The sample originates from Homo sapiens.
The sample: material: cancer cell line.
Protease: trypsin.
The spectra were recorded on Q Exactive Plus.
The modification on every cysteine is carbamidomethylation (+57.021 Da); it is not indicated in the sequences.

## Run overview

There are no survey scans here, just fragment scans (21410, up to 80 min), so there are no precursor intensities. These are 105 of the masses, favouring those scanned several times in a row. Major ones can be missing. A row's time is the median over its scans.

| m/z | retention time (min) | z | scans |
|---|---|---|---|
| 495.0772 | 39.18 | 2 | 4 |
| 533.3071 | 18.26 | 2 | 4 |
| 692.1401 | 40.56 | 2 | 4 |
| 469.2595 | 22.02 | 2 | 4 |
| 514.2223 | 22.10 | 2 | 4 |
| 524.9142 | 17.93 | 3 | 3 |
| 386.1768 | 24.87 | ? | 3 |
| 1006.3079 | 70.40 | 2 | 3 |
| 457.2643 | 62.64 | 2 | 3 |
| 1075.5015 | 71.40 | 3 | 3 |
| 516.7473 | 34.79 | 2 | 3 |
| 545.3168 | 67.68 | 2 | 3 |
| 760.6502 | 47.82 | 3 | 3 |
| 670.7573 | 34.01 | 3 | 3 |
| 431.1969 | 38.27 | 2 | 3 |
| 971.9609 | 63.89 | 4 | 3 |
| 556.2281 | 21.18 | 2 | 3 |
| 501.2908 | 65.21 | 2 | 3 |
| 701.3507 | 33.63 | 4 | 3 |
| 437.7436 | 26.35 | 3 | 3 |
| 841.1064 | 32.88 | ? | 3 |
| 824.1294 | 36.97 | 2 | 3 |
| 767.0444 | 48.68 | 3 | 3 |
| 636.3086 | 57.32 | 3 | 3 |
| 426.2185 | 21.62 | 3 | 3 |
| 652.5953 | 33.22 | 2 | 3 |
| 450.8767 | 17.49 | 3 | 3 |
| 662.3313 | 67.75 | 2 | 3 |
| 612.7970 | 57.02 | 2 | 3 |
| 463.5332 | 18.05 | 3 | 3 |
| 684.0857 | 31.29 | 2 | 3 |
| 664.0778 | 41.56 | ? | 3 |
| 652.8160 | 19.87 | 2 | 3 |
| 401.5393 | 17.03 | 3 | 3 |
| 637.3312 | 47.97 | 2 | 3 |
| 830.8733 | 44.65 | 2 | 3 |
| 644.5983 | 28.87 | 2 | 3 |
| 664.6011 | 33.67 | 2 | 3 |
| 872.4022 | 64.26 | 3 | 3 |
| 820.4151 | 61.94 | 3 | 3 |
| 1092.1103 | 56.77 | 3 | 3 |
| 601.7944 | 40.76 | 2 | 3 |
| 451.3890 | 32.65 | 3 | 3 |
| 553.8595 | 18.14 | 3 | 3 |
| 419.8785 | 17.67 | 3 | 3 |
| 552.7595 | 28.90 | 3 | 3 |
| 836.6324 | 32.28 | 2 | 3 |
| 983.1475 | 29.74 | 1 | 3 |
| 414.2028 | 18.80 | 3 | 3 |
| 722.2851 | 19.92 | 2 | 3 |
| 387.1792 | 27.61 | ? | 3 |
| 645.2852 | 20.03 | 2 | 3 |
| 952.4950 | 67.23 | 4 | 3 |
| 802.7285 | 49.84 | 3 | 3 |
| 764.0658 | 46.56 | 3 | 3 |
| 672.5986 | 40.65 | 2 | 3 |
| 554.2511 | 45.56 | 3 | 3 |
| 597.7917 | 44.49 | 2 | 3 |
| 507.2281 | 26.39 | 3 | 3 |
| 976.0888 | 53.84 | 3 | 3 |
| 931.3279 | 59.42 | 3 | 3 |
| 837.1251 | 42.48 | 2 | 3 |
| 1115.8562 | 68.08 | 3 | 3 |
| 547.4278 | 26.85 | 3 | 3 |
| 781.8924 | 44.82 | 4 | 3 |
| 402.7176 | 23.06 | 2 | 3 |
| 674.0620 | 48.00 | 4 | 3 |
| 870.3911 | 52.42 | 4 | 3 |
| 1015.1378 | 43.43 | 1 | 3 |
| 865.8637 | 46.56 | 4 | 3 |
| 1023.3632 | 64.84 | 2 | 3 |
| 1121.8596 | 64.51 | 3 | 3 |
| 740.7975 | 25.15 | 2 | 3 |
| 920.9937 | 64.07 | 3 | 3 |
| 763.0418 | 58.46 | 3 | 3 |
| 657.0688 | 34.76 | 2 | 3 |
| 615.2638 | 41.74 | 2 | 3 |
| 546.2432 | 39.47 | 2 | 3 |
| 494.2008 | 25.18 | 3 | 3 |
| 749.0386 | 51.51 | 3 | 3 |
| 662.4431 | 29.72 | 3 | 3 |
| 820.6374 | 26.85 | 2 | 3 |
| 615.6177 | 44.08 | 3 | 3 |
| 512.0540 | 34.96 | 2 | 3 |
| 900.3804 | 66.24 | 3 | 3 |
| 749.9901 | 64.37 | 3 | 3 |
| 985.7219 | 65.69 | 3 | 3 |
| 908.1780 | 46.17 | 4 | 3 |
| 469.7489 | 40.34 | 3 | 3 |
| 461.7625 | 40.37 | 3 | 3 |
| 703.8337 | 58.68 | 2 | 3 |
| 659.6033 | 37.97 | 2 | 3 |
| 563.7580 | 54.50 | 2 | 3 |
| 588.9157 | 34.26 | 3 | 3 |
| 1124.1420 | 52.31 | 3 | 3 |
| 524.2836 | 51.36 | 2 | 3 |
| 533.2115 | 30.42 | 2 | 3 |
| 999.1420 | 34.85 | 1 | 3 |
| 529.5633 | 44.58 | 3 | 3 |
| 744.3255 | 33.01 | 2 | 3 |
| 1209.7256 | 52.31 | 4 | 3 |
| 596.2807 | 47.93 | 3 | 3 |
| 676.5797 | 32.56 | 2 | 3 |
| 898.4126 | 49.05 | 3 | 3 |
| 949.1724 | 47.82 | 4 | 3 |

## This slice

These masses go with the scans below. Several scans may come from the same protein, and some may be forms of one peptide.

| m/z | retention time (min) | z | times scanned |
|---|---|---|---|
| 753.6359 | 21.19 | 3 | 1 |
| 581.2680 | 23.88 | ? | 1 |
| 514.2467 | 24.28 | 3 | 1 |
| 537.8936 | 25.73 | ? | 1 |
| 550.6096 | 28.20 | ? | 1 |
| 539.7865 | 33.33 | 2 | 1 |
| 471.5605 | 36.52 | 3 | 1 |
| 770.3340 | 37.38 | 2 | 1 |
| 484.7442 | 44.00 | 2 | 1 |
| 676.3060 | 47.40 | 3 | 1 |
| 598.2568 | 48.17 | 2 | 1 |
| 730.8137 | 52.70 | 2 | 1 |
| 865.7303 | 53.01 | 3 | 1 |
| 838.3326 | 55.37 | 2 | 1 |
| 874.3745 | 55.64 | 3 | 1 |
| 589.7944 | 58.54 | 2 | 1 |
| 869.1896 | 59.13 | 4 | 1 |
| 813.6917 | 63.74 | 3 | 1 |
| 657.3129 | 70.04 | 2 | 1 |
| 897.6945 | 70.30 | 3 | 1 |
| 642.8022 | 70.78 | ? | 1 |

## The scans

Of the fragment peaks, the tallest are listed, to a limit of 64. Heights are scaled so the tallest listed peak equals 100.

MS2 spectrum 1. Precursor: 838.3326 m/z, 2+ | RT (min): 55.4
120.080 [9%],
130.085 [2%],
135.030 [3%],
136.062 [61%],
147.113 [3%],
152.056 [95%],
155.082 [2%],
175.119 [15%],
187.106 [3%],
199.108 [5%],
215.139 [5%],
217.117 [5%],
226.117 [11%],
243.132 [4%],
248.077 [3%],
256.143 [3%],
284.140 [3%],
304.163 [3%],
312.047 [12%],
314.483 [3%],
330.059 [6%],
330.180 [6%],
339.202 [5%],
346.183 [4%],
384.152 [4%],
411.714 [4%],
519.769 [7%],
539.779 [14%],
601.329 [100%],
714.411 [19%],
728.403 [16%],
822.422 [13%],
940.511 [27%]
First choice: AT(+79.97)GDGSS(+79.97)PELPSLER 60%; alternatively ATGDGS(+79.97)S(+79.97)PELPSLER 20%; alternatively AT(+79.97)GDGS(+79.97)SPELPSLER 15%
Fragment matches (top candidate):
ion	m/z
y1	175.119
y2	304.163
y5	601.329
y6	714.411
y8	940.511
b2-H3PO4	155.082
b5-H3PO4	384.152

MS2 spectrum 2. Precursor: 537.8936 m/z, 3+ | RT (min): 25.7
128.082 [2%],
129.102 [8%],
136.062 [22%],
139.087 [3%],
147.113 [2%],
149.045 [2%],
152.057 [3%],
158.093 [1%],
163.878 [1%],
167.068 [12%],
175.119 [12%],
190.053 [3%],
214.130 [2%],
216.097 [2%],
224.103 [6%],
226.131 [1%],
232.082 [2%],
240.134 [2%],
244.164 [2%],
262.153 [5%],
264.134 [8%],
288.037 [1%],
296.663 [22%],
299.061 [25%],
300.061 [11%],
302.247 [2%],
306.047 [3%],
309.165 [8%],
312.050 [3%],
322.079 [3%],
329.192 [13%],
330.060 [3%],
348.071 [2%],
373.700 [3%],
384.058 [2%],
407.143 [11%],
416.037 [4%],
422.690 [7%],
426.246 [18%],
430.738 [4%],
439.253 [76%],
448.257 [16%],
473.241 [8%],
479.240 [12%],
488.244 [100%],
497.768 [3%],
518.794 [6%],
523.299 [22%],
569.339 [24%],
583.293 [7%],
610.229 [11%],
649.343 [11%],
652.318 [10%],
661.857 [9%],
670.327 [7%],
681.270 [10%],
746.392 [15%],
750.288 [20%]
First choice: RGS(+79.97)SAAASPGS(+79.97)PPPGR 50%; alternatively RGSS(+79.97)AAASPGS(+79.97)PPPGR 45%
Fragment matches (top candidate):
ion	m/z
y1	175.119
y3	329.192
y4	426.246
y5	523.299
y5++	262.153
y8++	422.690
b2	214.130
b6	610.229
b7	681.270
y1-NH3	158.093
y6-H3PO4++	296.663
y7-H3PO4	649.343
y8-H3PO4	746.392
y8-H3PO4++	373.700
b7-H3PO4	583.293
b8-H3PO4	670.327
b8-H2O	750.288
int(PGS(+79.97))	322.079

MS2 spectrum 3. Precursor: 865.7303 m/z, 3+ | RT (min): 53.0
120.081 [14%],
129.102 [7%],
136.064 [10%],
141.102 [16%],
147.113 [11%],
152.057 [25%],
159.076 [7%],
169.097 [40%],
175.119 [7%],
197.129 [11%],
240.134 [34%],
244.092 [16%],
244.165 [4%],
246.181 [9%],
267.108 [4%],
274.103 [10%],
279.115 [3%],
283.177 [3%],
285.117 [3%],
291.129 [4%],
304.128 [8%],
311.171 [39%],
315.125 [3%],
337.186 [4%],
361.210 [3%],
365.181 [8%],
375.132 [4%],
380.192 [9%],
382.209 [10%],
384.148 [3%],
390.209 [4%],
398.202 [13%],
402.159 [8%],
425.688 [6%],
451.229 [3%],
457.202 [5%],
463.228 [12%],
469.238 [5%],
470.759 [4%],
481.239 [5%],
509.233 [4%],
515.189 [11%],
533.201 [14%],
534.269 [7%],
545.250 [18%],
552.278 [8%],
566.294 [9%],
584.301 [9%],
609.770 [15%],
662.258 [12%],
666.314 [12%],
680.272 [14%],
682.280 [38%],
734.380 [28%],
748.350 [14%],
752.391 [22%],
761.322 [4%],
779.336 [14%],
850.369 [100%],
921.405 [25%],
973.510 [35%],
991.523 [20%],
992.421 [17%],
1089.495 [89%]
First choice: SADQMFVSAPVNSTAPAAPAPSSS(+79.97)PK 60%; alternatively SADQMFVSAPVNSTAPAAPAPSS(+79.97)SPK 20%; alternatively SADQMFVSAPVNSTAPAAPAPS(+79.97)SSPK 5%
Fragment matches (top candidate):
ion	m/z
y1	147.113
y2	244.165
y6	682.280
y8	850.369
y8++	425.688
y9	921.405
y11	1089.495
y11++	545.250
b2	159.076
b3	274.103
b4	402.159
b5	533.201
b6	680.272
b7	779.336
y1-H2O	129.102
y6-H3PO4	584.301
y8-H3PO4	752.391
y11-H3PO4	991.523
b4-H2O	384.148
b5-H2O	515.189
b6-H2O	662.258
b7-H2O	761.322
int(AP-CO)	141.102
int(AP)	169.097
int(PV)	197.129
int(APA)	240.134
int(DQ)	244.092
int(MF)	279.115
int(PVN)	311.171
int(PAAP)	337.186
int(DQM)	375.132
int(APVN)	382.209
int(PVNS)	398.202
imm. F	120.081

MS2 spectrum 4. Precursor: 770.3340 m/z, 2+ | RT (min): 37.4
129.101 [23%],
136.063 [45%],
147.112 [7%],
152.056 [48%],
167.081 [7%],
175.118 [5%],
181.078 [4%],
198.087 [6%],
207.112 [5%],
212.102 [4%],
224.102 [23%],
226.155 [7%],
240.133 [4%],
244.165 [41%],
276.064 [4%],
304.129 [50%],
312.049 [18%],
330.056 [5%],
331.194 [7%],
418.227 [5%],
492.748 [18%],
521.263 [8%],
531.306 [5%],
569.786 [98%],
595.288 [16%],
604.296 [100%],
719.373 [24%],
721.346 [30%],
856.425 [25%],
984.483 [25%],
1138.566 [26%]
First choice: AYS(+79.97)PGGAHGMLSSPK 99%
Fragment matches:
ion	m/z
y1	147.112
y2	244.165
y3	331.194
y4	418.227
y5	531.306
y7	719.373
y8	856.425
y10	984.483
y10++	492.748
y11++	521.263
y12	1138.566
y12++	569.786
y1-H2O	129.101
y2-H2O	226.155
y13-H3PO4++	604.296
b3-H3PO4	304.129
a2	207.112
parent-H3PO4++	721.346
int(PGG)	212.102

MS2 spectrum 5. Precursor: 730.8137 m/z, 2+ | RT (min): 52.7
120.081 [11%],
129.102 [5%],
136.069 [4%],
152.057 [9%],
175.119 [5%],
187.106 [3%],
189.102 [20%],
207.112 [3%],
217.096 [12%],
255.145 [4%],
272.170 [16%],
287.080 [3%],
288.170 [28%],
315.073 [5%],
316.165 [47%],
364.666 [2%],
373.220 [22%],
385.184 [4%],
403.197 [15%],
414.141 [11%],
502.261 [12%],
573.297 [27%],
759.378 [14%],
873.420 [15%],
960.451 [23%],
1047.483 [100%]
First choice: S(+79.97)FVSSNWAETPR 99%
Fragment matches:
ion	m/z
y1	175.119
y2	272.170
y3	373.220
y4	502.261
y5	573.297
y6	759.378
y7	873.420
y8	960.451
y9	1047.483
b2	315.073
b3	414.141
y2-NH3	255.145
b2-H3PO4	217.096
b3-H3PO4	316.165
b4-H3PO4	403.197
a2	287.080
int(VS)	187.106
imm. F	120.081

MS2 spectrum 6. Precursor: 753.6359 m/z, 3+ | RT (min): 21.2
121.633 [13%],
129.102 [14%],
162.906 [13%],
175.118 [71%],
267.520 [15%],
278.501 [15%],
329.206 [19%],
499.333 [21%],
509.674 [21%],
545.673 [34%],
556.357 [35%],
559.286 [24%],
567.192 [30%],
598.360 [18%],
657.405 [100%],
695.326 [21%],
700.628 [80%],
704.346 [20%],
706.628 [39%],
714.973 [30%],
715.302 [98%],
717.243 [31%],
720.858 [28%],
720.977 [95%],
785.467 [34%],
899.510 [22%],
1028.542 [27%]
First choice: AS(+79.97)DDEHDEHDENGATGPVKR 90%
Fragment matches:
ion	m/z
y1	175.118
y4	499.333
y5	556.357
y6	657.405
y6++	329.206
y8	785.467
y9	899.510
y10	1028.542
b9-H3PO4++	509.674
b10-H3PO4++	567.192
b13-H3PO4++	717.243
parent-H3PO4+++	720.977

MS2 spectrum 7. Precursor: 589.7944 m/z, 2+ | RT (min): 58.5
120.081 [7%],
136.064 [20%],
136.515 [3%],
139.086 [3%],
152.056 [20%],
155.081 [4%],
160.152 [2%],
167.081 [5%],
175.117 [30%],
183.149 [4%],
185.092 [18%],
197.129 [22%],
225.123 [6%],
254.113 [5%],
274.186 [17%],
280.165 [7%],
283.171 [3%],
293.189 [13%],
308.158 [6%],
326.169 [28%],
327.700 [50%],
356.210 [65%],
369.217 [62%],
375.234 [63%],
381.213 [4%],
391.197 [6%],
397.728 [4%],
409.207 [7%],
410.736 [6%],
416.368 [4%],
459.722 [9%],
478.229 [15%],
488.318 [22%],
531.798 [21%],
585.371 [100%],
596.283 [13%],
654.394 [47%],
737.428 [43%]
First choice: (-17.03)-QITTS(+79.97)PITVR 99%
Fragment matches:
ion	m/z
y1	175.117
y2	274.186
y3	375.234
y4	488.318
y5	585.371
y5++	293.189
b2	225.123
b3	326.169
y6-H3PO4	654.394
y6-H3PO4++	327.700
b3-H2O	308.158
b4-H2O	409.207
a2	197.129

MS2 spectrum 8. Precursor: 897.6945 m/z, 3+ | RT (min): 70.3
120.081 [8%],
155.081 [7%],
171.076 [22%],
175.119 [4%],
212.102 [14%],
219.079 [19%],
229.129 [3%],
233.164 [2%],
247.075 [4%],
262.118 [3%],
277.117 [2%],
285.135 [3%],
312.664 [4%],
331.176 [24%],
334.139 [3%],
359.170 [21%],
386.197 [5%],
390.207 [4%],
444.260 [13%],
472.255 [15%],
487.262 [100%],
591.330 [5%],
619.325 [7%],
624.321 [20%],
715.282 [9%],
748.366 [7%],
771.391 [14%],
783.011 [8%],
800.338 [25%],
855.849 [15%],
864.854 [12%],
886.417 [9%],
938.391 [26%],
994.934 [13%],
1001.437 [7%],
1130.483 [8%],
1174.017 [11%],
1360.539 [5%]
First choice: DMPGGFLFEGLS(+79.97)DDEDDFHPNTR 99%
Fragment matches:
ion	m/z
y1	175.119
y3	390.207
y4	487.262
y5	624.321
y5++	312.664
y6	771.391
y6++	386.197
y7	886.417
y8	1001.437
y9	1130.483
y11	1360.539
b2	247.075
y12-H3PO4++	715.282
y14-H3PO4++	800.338
y15-H3PO4++	864.854
y16-H3PO4++	938.391
y17-H3PO4++	994.934
y21-H3PO4++	1174.017
a2	219.079
int(PG)	155.081
int(PN)	212.102
int(GGF)	262.118
int(FE)	277.117
int(FH)	285.135
int(FEG)	334.139
int(PGGF)	359.170
int(PGGFL)	472.255
int(PGGFLF)	619.325
imm. F	120.081

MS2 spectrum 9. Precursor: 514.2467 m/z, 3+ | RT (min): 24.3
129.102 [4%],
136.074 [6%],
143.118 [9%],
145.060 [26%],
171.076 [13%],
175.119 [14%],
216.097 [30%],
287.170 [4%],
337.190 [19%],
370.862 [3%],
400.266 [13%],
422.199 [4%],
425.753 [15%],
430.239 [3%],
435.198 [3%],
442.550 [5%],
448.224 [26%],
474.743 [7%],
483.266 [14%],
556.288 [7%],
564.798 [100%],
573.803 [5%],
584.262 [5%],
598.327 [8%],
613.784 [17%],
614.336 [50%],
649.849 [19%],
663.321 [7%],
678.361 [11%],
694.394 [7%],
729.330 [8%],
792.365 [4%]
First choice: SGAVYDRPGAS(+79.97)PKR 99%
Fragment matches:
ion	m/z
y1	175.119
y3	400.266
y8++	474.743
y10++	613.784
y11++	663.321
y11+++	442.550
b2	145.060
b3	216.097
y7-H3PO4	694.394
y8-H3PO4++	425.753
y9-H3PO4++	483.266
y10-H3PO4++	564.798
y11-H3PO4++	614.336
y12-H3PO4++	649.849
y13-H3PO4++	678.361
int(YDR)	435.198
imm. Y	136.074

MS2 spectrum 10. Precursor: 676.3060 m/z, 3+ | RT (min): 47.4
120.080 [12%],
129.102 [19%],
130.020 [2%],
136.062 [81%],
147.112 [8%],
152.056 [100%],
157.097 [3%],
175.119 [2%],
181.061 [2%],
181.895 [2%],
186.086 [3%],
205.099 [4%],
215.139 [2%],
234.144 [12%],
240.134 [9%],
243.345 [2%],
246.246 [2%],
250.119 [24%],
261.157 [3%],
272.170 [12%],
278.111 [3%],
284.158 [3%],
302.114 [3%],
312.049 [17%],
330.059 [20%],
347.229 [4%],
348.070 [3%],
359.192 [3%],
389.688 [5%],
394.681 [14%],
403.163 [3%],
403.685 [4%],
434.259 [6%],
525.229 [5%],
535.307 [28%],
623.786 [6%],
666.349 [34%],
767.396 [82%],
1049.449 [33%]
First choice: KETS(+79.97)FGSSENITMTSLSK 35%; alternatively KETSFGSS(+79.97)ENITMTSLSK 30%; alternatively KETSFGS(+79.97)SENITMTSLSK 30%
Fragment matches (top candidate):
ion	m/z
y1	147.112
y2	234.144
y3	347.229
y4	434.259
y5	535.307
y6	666.349
y7	767.396
b3	359.192
y1-H2O	129.102
b2-H2O	240.134
b8-H3PO4++	403.685
b10-H3PO4	1049.449
b10-H3PO4++	525.229
int(IT)	215.139
imm. F	120.080

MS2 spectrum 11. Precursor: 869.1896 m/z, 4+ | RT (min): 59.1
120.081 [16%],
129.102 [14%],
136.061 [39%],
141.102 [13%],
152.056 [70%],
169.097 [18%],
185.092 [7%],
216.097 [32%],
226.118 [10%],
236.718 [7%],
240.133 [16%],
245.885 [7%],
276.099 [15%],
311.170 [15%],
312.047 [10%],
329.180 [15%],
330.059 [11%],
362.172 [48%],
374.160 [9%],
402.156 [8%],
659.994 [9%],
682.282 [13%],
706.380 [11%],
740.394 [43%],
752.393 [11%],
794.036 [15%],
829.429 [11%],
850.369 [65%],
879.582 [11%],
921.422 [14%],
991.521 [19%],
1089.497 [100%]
First choice: SQLLVKPISADQMFVSAPVNSTAPAAPAPSSS(+79.97)PK 40%; alternatively SQLLVKPISADQMFVSAPVNSTAPAAPAPSS(+79.97)SPK 10%; alternatively SQLLVKPISADQMFVSAPVNSTAPAAPAPS(+79.97)SSPK 5%
Fragment matches (top candidate):
ion	m/z
y6	682.282
y8	850.369
y9	921.422
y11	1089.497
b2	216.097
b3	329.180
b8	879.582
b13++	706.380
y1-H2O	129.102
y8-H3PO4	752.393
y11-H3PO4	991.521
b3-H2O	311.170
int(AP-CO)	141.102
int(AP)	169.097
int(PS)	185.092
int(APA)	240.133
imm. F	120.081

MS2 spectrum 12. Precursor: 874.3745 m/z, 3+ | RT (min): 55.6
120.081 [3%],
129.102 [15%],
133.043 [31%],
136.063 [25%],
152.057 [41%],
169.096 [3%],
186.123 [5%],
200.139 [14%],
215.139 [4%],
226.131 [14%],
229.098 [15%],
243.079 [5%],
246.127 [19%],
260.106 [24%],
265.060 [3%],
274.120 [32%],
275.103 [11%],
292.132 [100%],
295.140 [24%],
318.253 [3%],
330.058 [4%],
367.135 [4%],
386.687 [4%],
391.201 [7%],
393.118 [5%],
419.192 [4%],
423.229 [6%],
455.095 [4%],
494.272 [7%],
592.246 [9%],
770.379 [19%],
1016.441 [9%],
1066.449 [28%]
First choice: AKS(+79.97)PQPPVEEEDEHFDDTVVCL 90%
Fragment matches:
ion	m/z
y2	292.132
y3	391.201
b2	200.139
b3	367.135
b5	592.246
y2-H2O	274.120
b5-H3PO4	494.272
int(S(+79.97)PQ)	393.118
imm. F	120.081
imm. C(cam)	133.043

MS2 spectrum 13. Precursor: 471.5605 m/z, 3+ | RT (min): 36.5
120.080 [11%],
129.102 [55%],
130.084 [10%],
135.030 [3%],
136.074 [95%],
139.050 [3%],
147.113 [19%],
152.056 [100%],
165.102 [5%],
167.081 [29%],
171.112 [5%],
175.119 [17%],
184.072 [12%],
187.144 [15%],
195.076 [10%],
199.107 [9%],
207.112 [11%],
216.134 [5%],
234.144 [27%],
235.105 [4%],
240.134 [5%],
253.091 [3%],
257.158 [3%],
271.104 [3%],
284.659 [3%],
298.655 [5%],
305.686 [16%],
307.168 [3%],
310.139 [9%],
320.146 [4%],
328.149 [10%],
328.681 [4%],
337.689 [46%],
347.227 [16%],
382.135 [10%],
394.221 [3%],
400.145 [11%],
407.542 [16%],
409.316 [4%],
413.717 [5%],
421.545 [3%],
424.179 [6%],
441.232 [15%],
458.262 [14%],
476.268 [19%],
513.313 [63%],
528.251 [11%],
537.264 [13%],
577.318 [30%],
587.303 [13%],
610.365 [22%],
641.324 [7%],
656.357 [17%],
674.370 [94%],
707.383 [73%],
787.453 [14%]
First choice: NS(+79.97)SEKLPTELSK 85%; alternatively NSS(+79.97)EKLPTELSK 10%
Fragment matches (top candidate):
ion	m/z
y1	147.113
y2	234.144
y3	347.227
y4	476.268
y5	577.318
y6	674.370
y6++	337.689
y7	787.453
y1-H2O	129.102
y1-NH3	130.084
y2-H2O	216.134
y4-H2O	458.262
y6-H2O	656.357
y6-H2O++	328.681
b2-H3PO4	184.072
b3-H3PO4	271.104
b4-H3PO4	400.145
b6-H3PO4	641.324
int(PTE-H2O)	310.139
int(PTE)	328.149
int(LPTE)	441.232

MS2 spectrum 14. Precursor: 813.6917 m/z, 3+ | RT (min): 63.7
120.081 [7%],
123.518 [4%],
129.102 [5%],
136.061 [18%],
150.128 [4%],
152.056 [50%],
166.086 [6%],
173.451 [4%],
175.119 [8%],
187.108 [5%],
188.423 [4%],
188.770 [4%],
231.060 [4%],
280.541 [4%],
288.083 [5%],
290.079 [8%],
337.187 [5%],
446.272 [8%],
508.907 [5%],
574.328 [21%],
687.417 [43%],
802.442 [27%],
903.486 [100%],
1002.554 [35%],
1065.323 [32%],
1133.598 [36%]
First choice: DN(+0.98)GDVCQDCIQMVTDIQTAVR 95%
Fragment matches:
ion	m/z
y1	175.119
y4	446.272
y5	574.328
y6	687.417
y7	802.442
y8	903.486
y9	1002.554
y10	1133.598
b2	231.060
b3	288.083
b9	1065.323

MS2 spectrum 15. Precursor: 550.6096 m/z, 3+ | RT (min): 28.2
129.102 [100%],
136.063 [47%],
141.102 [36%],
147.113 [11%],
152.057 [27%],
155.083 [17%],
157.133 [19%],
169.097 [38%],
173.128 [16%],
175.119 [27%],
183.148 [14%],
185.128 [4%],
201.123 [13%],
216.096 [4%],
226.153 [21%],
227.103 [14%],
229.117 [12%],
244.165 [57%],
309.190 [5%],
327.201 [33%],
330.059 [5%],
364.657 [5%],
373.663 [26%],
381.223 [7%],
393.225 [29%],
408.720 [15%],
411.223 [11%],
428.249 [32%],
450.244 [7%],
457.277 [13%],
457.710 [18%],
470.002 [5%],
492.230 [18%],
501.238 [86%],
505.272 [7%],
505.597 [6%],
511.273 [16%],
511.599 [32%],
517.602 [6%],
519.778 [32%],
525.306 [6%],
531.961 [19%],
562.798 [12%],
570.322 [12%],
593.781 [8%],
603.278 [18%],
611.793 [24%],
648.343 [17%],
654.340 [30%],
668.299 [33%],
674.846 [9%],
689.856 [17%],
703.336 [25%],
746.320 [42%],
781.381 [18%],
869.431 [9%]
First choice: KVEAPETNIDKT(+79.97)PK 99%
Fragment matches:
ion	m/z
y1	147.113
y2	244.165
y5	668.299
y6	781.381
y10++	611.793
b4	428.249
b5	525.306
b6	654.340
b8	869.431
y1-H2O	129.102
y2-H2O	226.153
y3-H3PO4	327.201
y5-H3PO4	570.322
y10-H3PO4++	562.798
y10-NH3++	603.278
b4-NH3	411.223

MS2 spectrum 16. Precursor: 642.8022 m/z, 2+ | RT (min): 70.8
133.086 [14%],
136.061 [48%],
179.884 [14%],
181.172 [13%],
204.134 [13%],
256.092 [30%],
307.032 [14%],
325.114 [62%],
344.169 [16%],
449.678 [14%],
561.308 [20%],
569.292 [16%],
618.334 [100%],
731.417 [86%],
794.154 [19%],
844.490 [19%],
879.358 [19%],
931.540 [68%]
First choice: S(+79.97)DASLLGSLWR 99%
Fragment matches:
ion	m/z
y4	561.308
y5	618.334
y6	731.417
y7	844.490
y8	931.540
y2-NH3	344.169
b3-H3PO4	256.092
b6-H3PO4	569.292

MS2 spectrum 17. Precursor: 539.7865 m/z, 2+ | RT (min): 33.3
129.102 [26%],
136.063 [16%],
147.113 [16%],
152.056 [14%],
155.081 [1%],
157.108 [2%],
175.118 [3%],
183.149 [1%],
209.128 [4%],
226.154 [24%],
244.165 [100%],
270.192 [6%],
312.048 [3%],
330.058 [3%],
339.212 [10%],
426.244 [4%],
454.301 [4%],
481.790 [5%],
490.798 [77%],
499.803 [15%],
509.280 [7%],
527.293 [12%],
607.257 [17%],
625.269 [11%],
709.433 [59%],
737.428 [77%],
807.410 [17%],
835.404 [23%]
First choice: RLS(+79.97)STPLPK 70%; alternatively RLSS(+79.97)TPLPK 15%; alternatively RLSST(+79.97)PLPK 10%
Fragment matches (top candidate):
ion	m/z
y1	147.113
y2	244.165
y4	454.301
b2	270.192
b5	625.269
b7	835.404
y1-H2O	129.102
y2-H2O	226.154
b3-H3PO4	339.212
b4-H3PO4	426.244
b5-H3PO4	527.293
b5-H2O	607.257
b7-H3PO4	737.428
a7	807.410
parent-H3PO4++	490.798

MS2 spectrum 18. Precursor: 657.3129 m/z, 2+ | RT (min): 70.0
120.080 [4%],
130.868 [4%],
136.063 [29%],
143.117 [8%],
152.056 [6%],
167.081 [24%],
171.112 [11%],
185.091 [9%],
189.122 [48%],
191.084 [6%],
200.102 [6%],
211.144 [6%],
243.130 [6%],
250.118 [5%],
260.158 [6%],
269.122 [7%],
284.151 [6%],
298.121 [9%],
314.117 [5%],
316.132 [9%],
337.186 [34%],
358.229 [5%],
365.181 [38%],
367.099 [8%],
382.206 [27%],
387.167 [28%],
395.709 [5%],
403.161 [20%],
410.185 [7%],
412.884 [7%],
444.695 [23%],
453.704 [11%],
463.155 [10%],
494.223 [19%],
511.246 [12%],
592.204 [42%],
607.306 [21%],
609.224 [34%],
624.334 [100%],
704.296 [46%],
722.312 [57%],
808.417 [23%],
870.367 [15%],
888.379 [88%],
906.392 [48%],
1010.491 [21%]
First choice: no peptide assigned

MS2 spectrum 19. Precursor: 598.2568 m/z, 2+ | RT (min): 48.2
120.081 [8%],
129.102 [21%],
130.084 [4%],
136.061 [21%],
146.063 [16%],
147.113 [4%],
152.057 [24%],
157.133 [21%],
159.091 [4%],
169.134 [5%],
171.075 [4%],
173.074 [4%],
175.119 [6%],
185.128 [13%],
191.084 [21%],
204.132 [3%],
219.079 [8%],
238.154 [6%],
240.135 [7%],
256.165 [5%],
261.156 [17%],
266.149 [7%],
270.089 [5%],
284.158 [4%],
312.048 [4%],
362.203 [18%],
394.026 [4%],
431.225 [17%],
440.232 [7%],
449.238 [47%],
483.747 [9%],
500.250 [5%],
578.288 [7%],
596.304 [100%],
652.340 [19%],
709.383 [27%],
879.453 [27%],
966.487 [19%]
First choice: MSS(+79.97)TIFSTGGK 90%; alternatively MSST(+79.97)IFSTGGK 10%
Fragment matches (top candidate):
ion	m/z
y1	147.113
y2	204.132
y3	261.156
y4	362.203
y5	449.238
y6	596.304
y7	709.383
b2	219.079
y1-H2O	129.102
y1-NH3	130.084
y5-H2O	431.225
y6-H2O	578.288
y9-H3PO4	879.453
y9-H3PO4++	440.232
y10-H3PO4	966.487
y10-H3PO4++	483.747
a2	191.084
imm. F	120.081

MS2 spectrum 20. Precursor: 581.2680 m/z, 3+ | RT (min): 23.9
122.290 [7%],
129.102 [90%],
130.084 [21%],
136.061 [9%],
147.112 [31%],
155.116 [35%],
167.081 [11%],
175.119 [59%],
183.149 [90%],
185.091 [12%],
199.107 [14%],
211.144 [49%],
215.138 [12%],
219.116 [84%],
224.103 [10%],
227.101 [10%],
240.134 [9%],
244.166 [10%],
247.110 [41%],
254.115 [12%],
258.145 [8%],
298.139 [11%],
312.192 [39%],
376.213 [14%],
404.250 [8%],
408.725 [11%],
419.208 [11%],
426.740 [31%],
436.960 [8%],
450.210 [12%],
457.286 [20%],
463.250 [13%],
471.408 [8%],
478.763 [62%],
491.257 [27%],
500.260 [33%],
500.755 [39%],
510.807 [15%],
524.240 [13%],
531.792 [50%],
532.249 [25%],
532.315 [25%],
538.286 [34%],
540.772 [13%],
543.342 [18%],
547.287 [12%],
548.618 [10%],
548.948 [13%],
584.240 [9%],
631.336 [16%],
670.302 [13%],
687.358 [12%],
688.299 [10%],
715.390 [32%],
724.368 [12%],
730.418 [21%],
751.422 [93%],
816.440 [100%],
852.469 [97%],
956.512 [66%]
First choice: S(+79.97)PSEPAHPEATTPGKR 80%; alternatively SPS(+79.97)EPAHPEATTPGKR 20%
Fragment matches (top candidate):
ion	m/z
y1	175.119
y4	457.286
y7	730.418
y9	956.512
y9++	478.763
y10++	547.287
y12++	631.336
y10-H2O++	538.286
b2-H3PO4	167.081
b3-H3PO4	254.115
b7-H3PO4	688.299
parent-H3PO4+++	548.618
parent-H3PO4+++ isotope	548.948

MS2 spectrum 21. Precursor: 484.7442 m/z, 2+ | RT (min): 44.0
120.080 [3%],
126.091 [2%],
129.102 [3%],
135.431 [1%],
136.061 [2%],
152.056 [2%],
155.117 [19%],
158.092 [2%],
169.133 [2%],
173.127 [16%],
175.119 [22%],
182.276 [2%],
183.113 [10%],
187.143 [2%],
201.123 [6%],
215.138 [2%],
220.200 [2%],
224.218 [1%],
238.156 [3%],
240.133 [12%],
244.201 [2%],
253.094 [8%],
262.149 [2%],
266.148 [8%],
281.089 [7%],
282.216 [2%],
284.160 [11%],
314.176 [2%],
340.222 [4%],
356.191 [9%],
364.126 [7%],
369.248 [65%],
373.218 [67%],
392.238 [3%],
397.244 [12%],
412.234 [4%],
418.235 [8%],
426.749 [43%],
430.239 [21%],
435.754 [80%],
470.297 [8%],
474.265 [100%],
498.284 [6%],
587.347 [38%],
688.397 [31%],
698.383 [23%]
First choice: S(+79.97)LTLTPTR 99%
Fragment matches:
ion	m/z
y1	175.119
y3	373.218
y4	474.265
y5	587.347
y6	688.397
b2	281.089
y1-NH3	158.092
y3-NH3	356.191
y7-H2O++	392.238
b2-H3PO4	183.113
b3-H3PO4	284.160
b3-H2O	364.126
b4-H3PO4	397.244
a2	253.094
parent-H3PO4++	435.754
int(LT-CO)	187.143
int(LT)	215.138

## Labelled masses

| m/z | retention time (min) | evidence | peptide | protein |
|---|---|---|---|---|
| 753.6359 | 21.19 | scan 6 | AS(+79.97)DDEHDEHDENGATGPVKR | SSB |
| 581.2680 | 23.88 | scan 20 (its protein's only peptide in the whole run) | S(+79.97)PSEPAHPEATTPGKR (site uncertain) | MPND (rests on one peptide) |
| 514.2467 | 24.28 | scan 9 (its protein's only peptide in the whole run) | SGAVYDRPGAS(+79.97)PKR | NUP160 (rests on one peptide) |
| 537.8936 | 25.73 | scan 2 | RGS(+79.97)SAAASPGS(+79.97)PPPGR (site uncertain) | STK32C |
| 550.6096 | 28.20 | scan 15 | KVEAPETNIDKT(+79.97)PK | ZC3H11A |
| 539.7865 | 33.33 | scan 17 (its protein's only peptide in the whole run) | RLS(+79.97)STPLPK (site uncertain) | OFD1 (rests on one peptide) |
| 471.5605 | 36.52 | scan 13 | NS(+79.97)SEKLPTELSK (site uncertain) | COIL |
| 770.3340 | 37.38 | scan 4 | AYS(+79.97)PGGAHGMLSSPK | ARID3A |
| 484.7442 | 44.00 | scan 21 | S(+79.97)LTLTPTR | CCDC88A |
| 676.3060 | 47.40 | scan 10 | KETS(+79.97)FGSSENITMTSLSK (site uncertain) | SYNRG |
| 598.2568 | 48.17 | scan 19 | MSS(+79.97)TIFSTGGK (site uncertain) | PAK2 |
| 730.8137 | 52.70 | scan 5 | S(+79.97)FVSSNWAETPR | BLM |
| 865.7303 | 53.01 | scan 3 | SADQMFVSAPVNSTAPAAPAPSSS(+79.97)PK (site uncertain) | ZNF592 |
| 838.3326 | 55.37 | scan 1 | AT(+79.97)GDGSS(+79.97)PELPSLER (site uncertain) | ZNF106 |
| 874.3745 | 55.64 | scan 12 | AKS(+79.97)PQPPVEEEDEHFDDTVVCL | HNRNPU |
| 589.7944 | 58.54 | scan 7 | (-17.03)-QITTS(+79.97)PITVR | LATS1 |
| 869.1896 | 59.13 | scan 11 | SQLLVKPISADQMFVSAPVNSTAPAAPAPSSS(+79.97)PK (only a guess) | ZNF592, if the peptide is right |
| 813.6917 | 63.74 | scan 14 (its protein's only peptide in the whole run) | DN(+0.98)GDVCQDCIQMVTDIQTAVR | PSAP (rests on one peptide) |
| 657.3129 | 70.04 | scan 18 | unknown | - |
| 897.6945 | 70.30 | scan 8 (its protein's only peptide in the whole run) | DMPGGFLFEGLS(+79.97)DDEDDFHPNTR | UBL7 (rests on one peptide) |
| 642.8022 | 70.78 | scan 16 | S(+79.97)DASLLGSLWR | BLM |

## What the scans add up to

- Scans 5 and 16: 2 peptides of RecQ-like DNA helicase BLM (BLM, P54132). These scans cover residues 419-429 and 499-510 of its 1417 residues.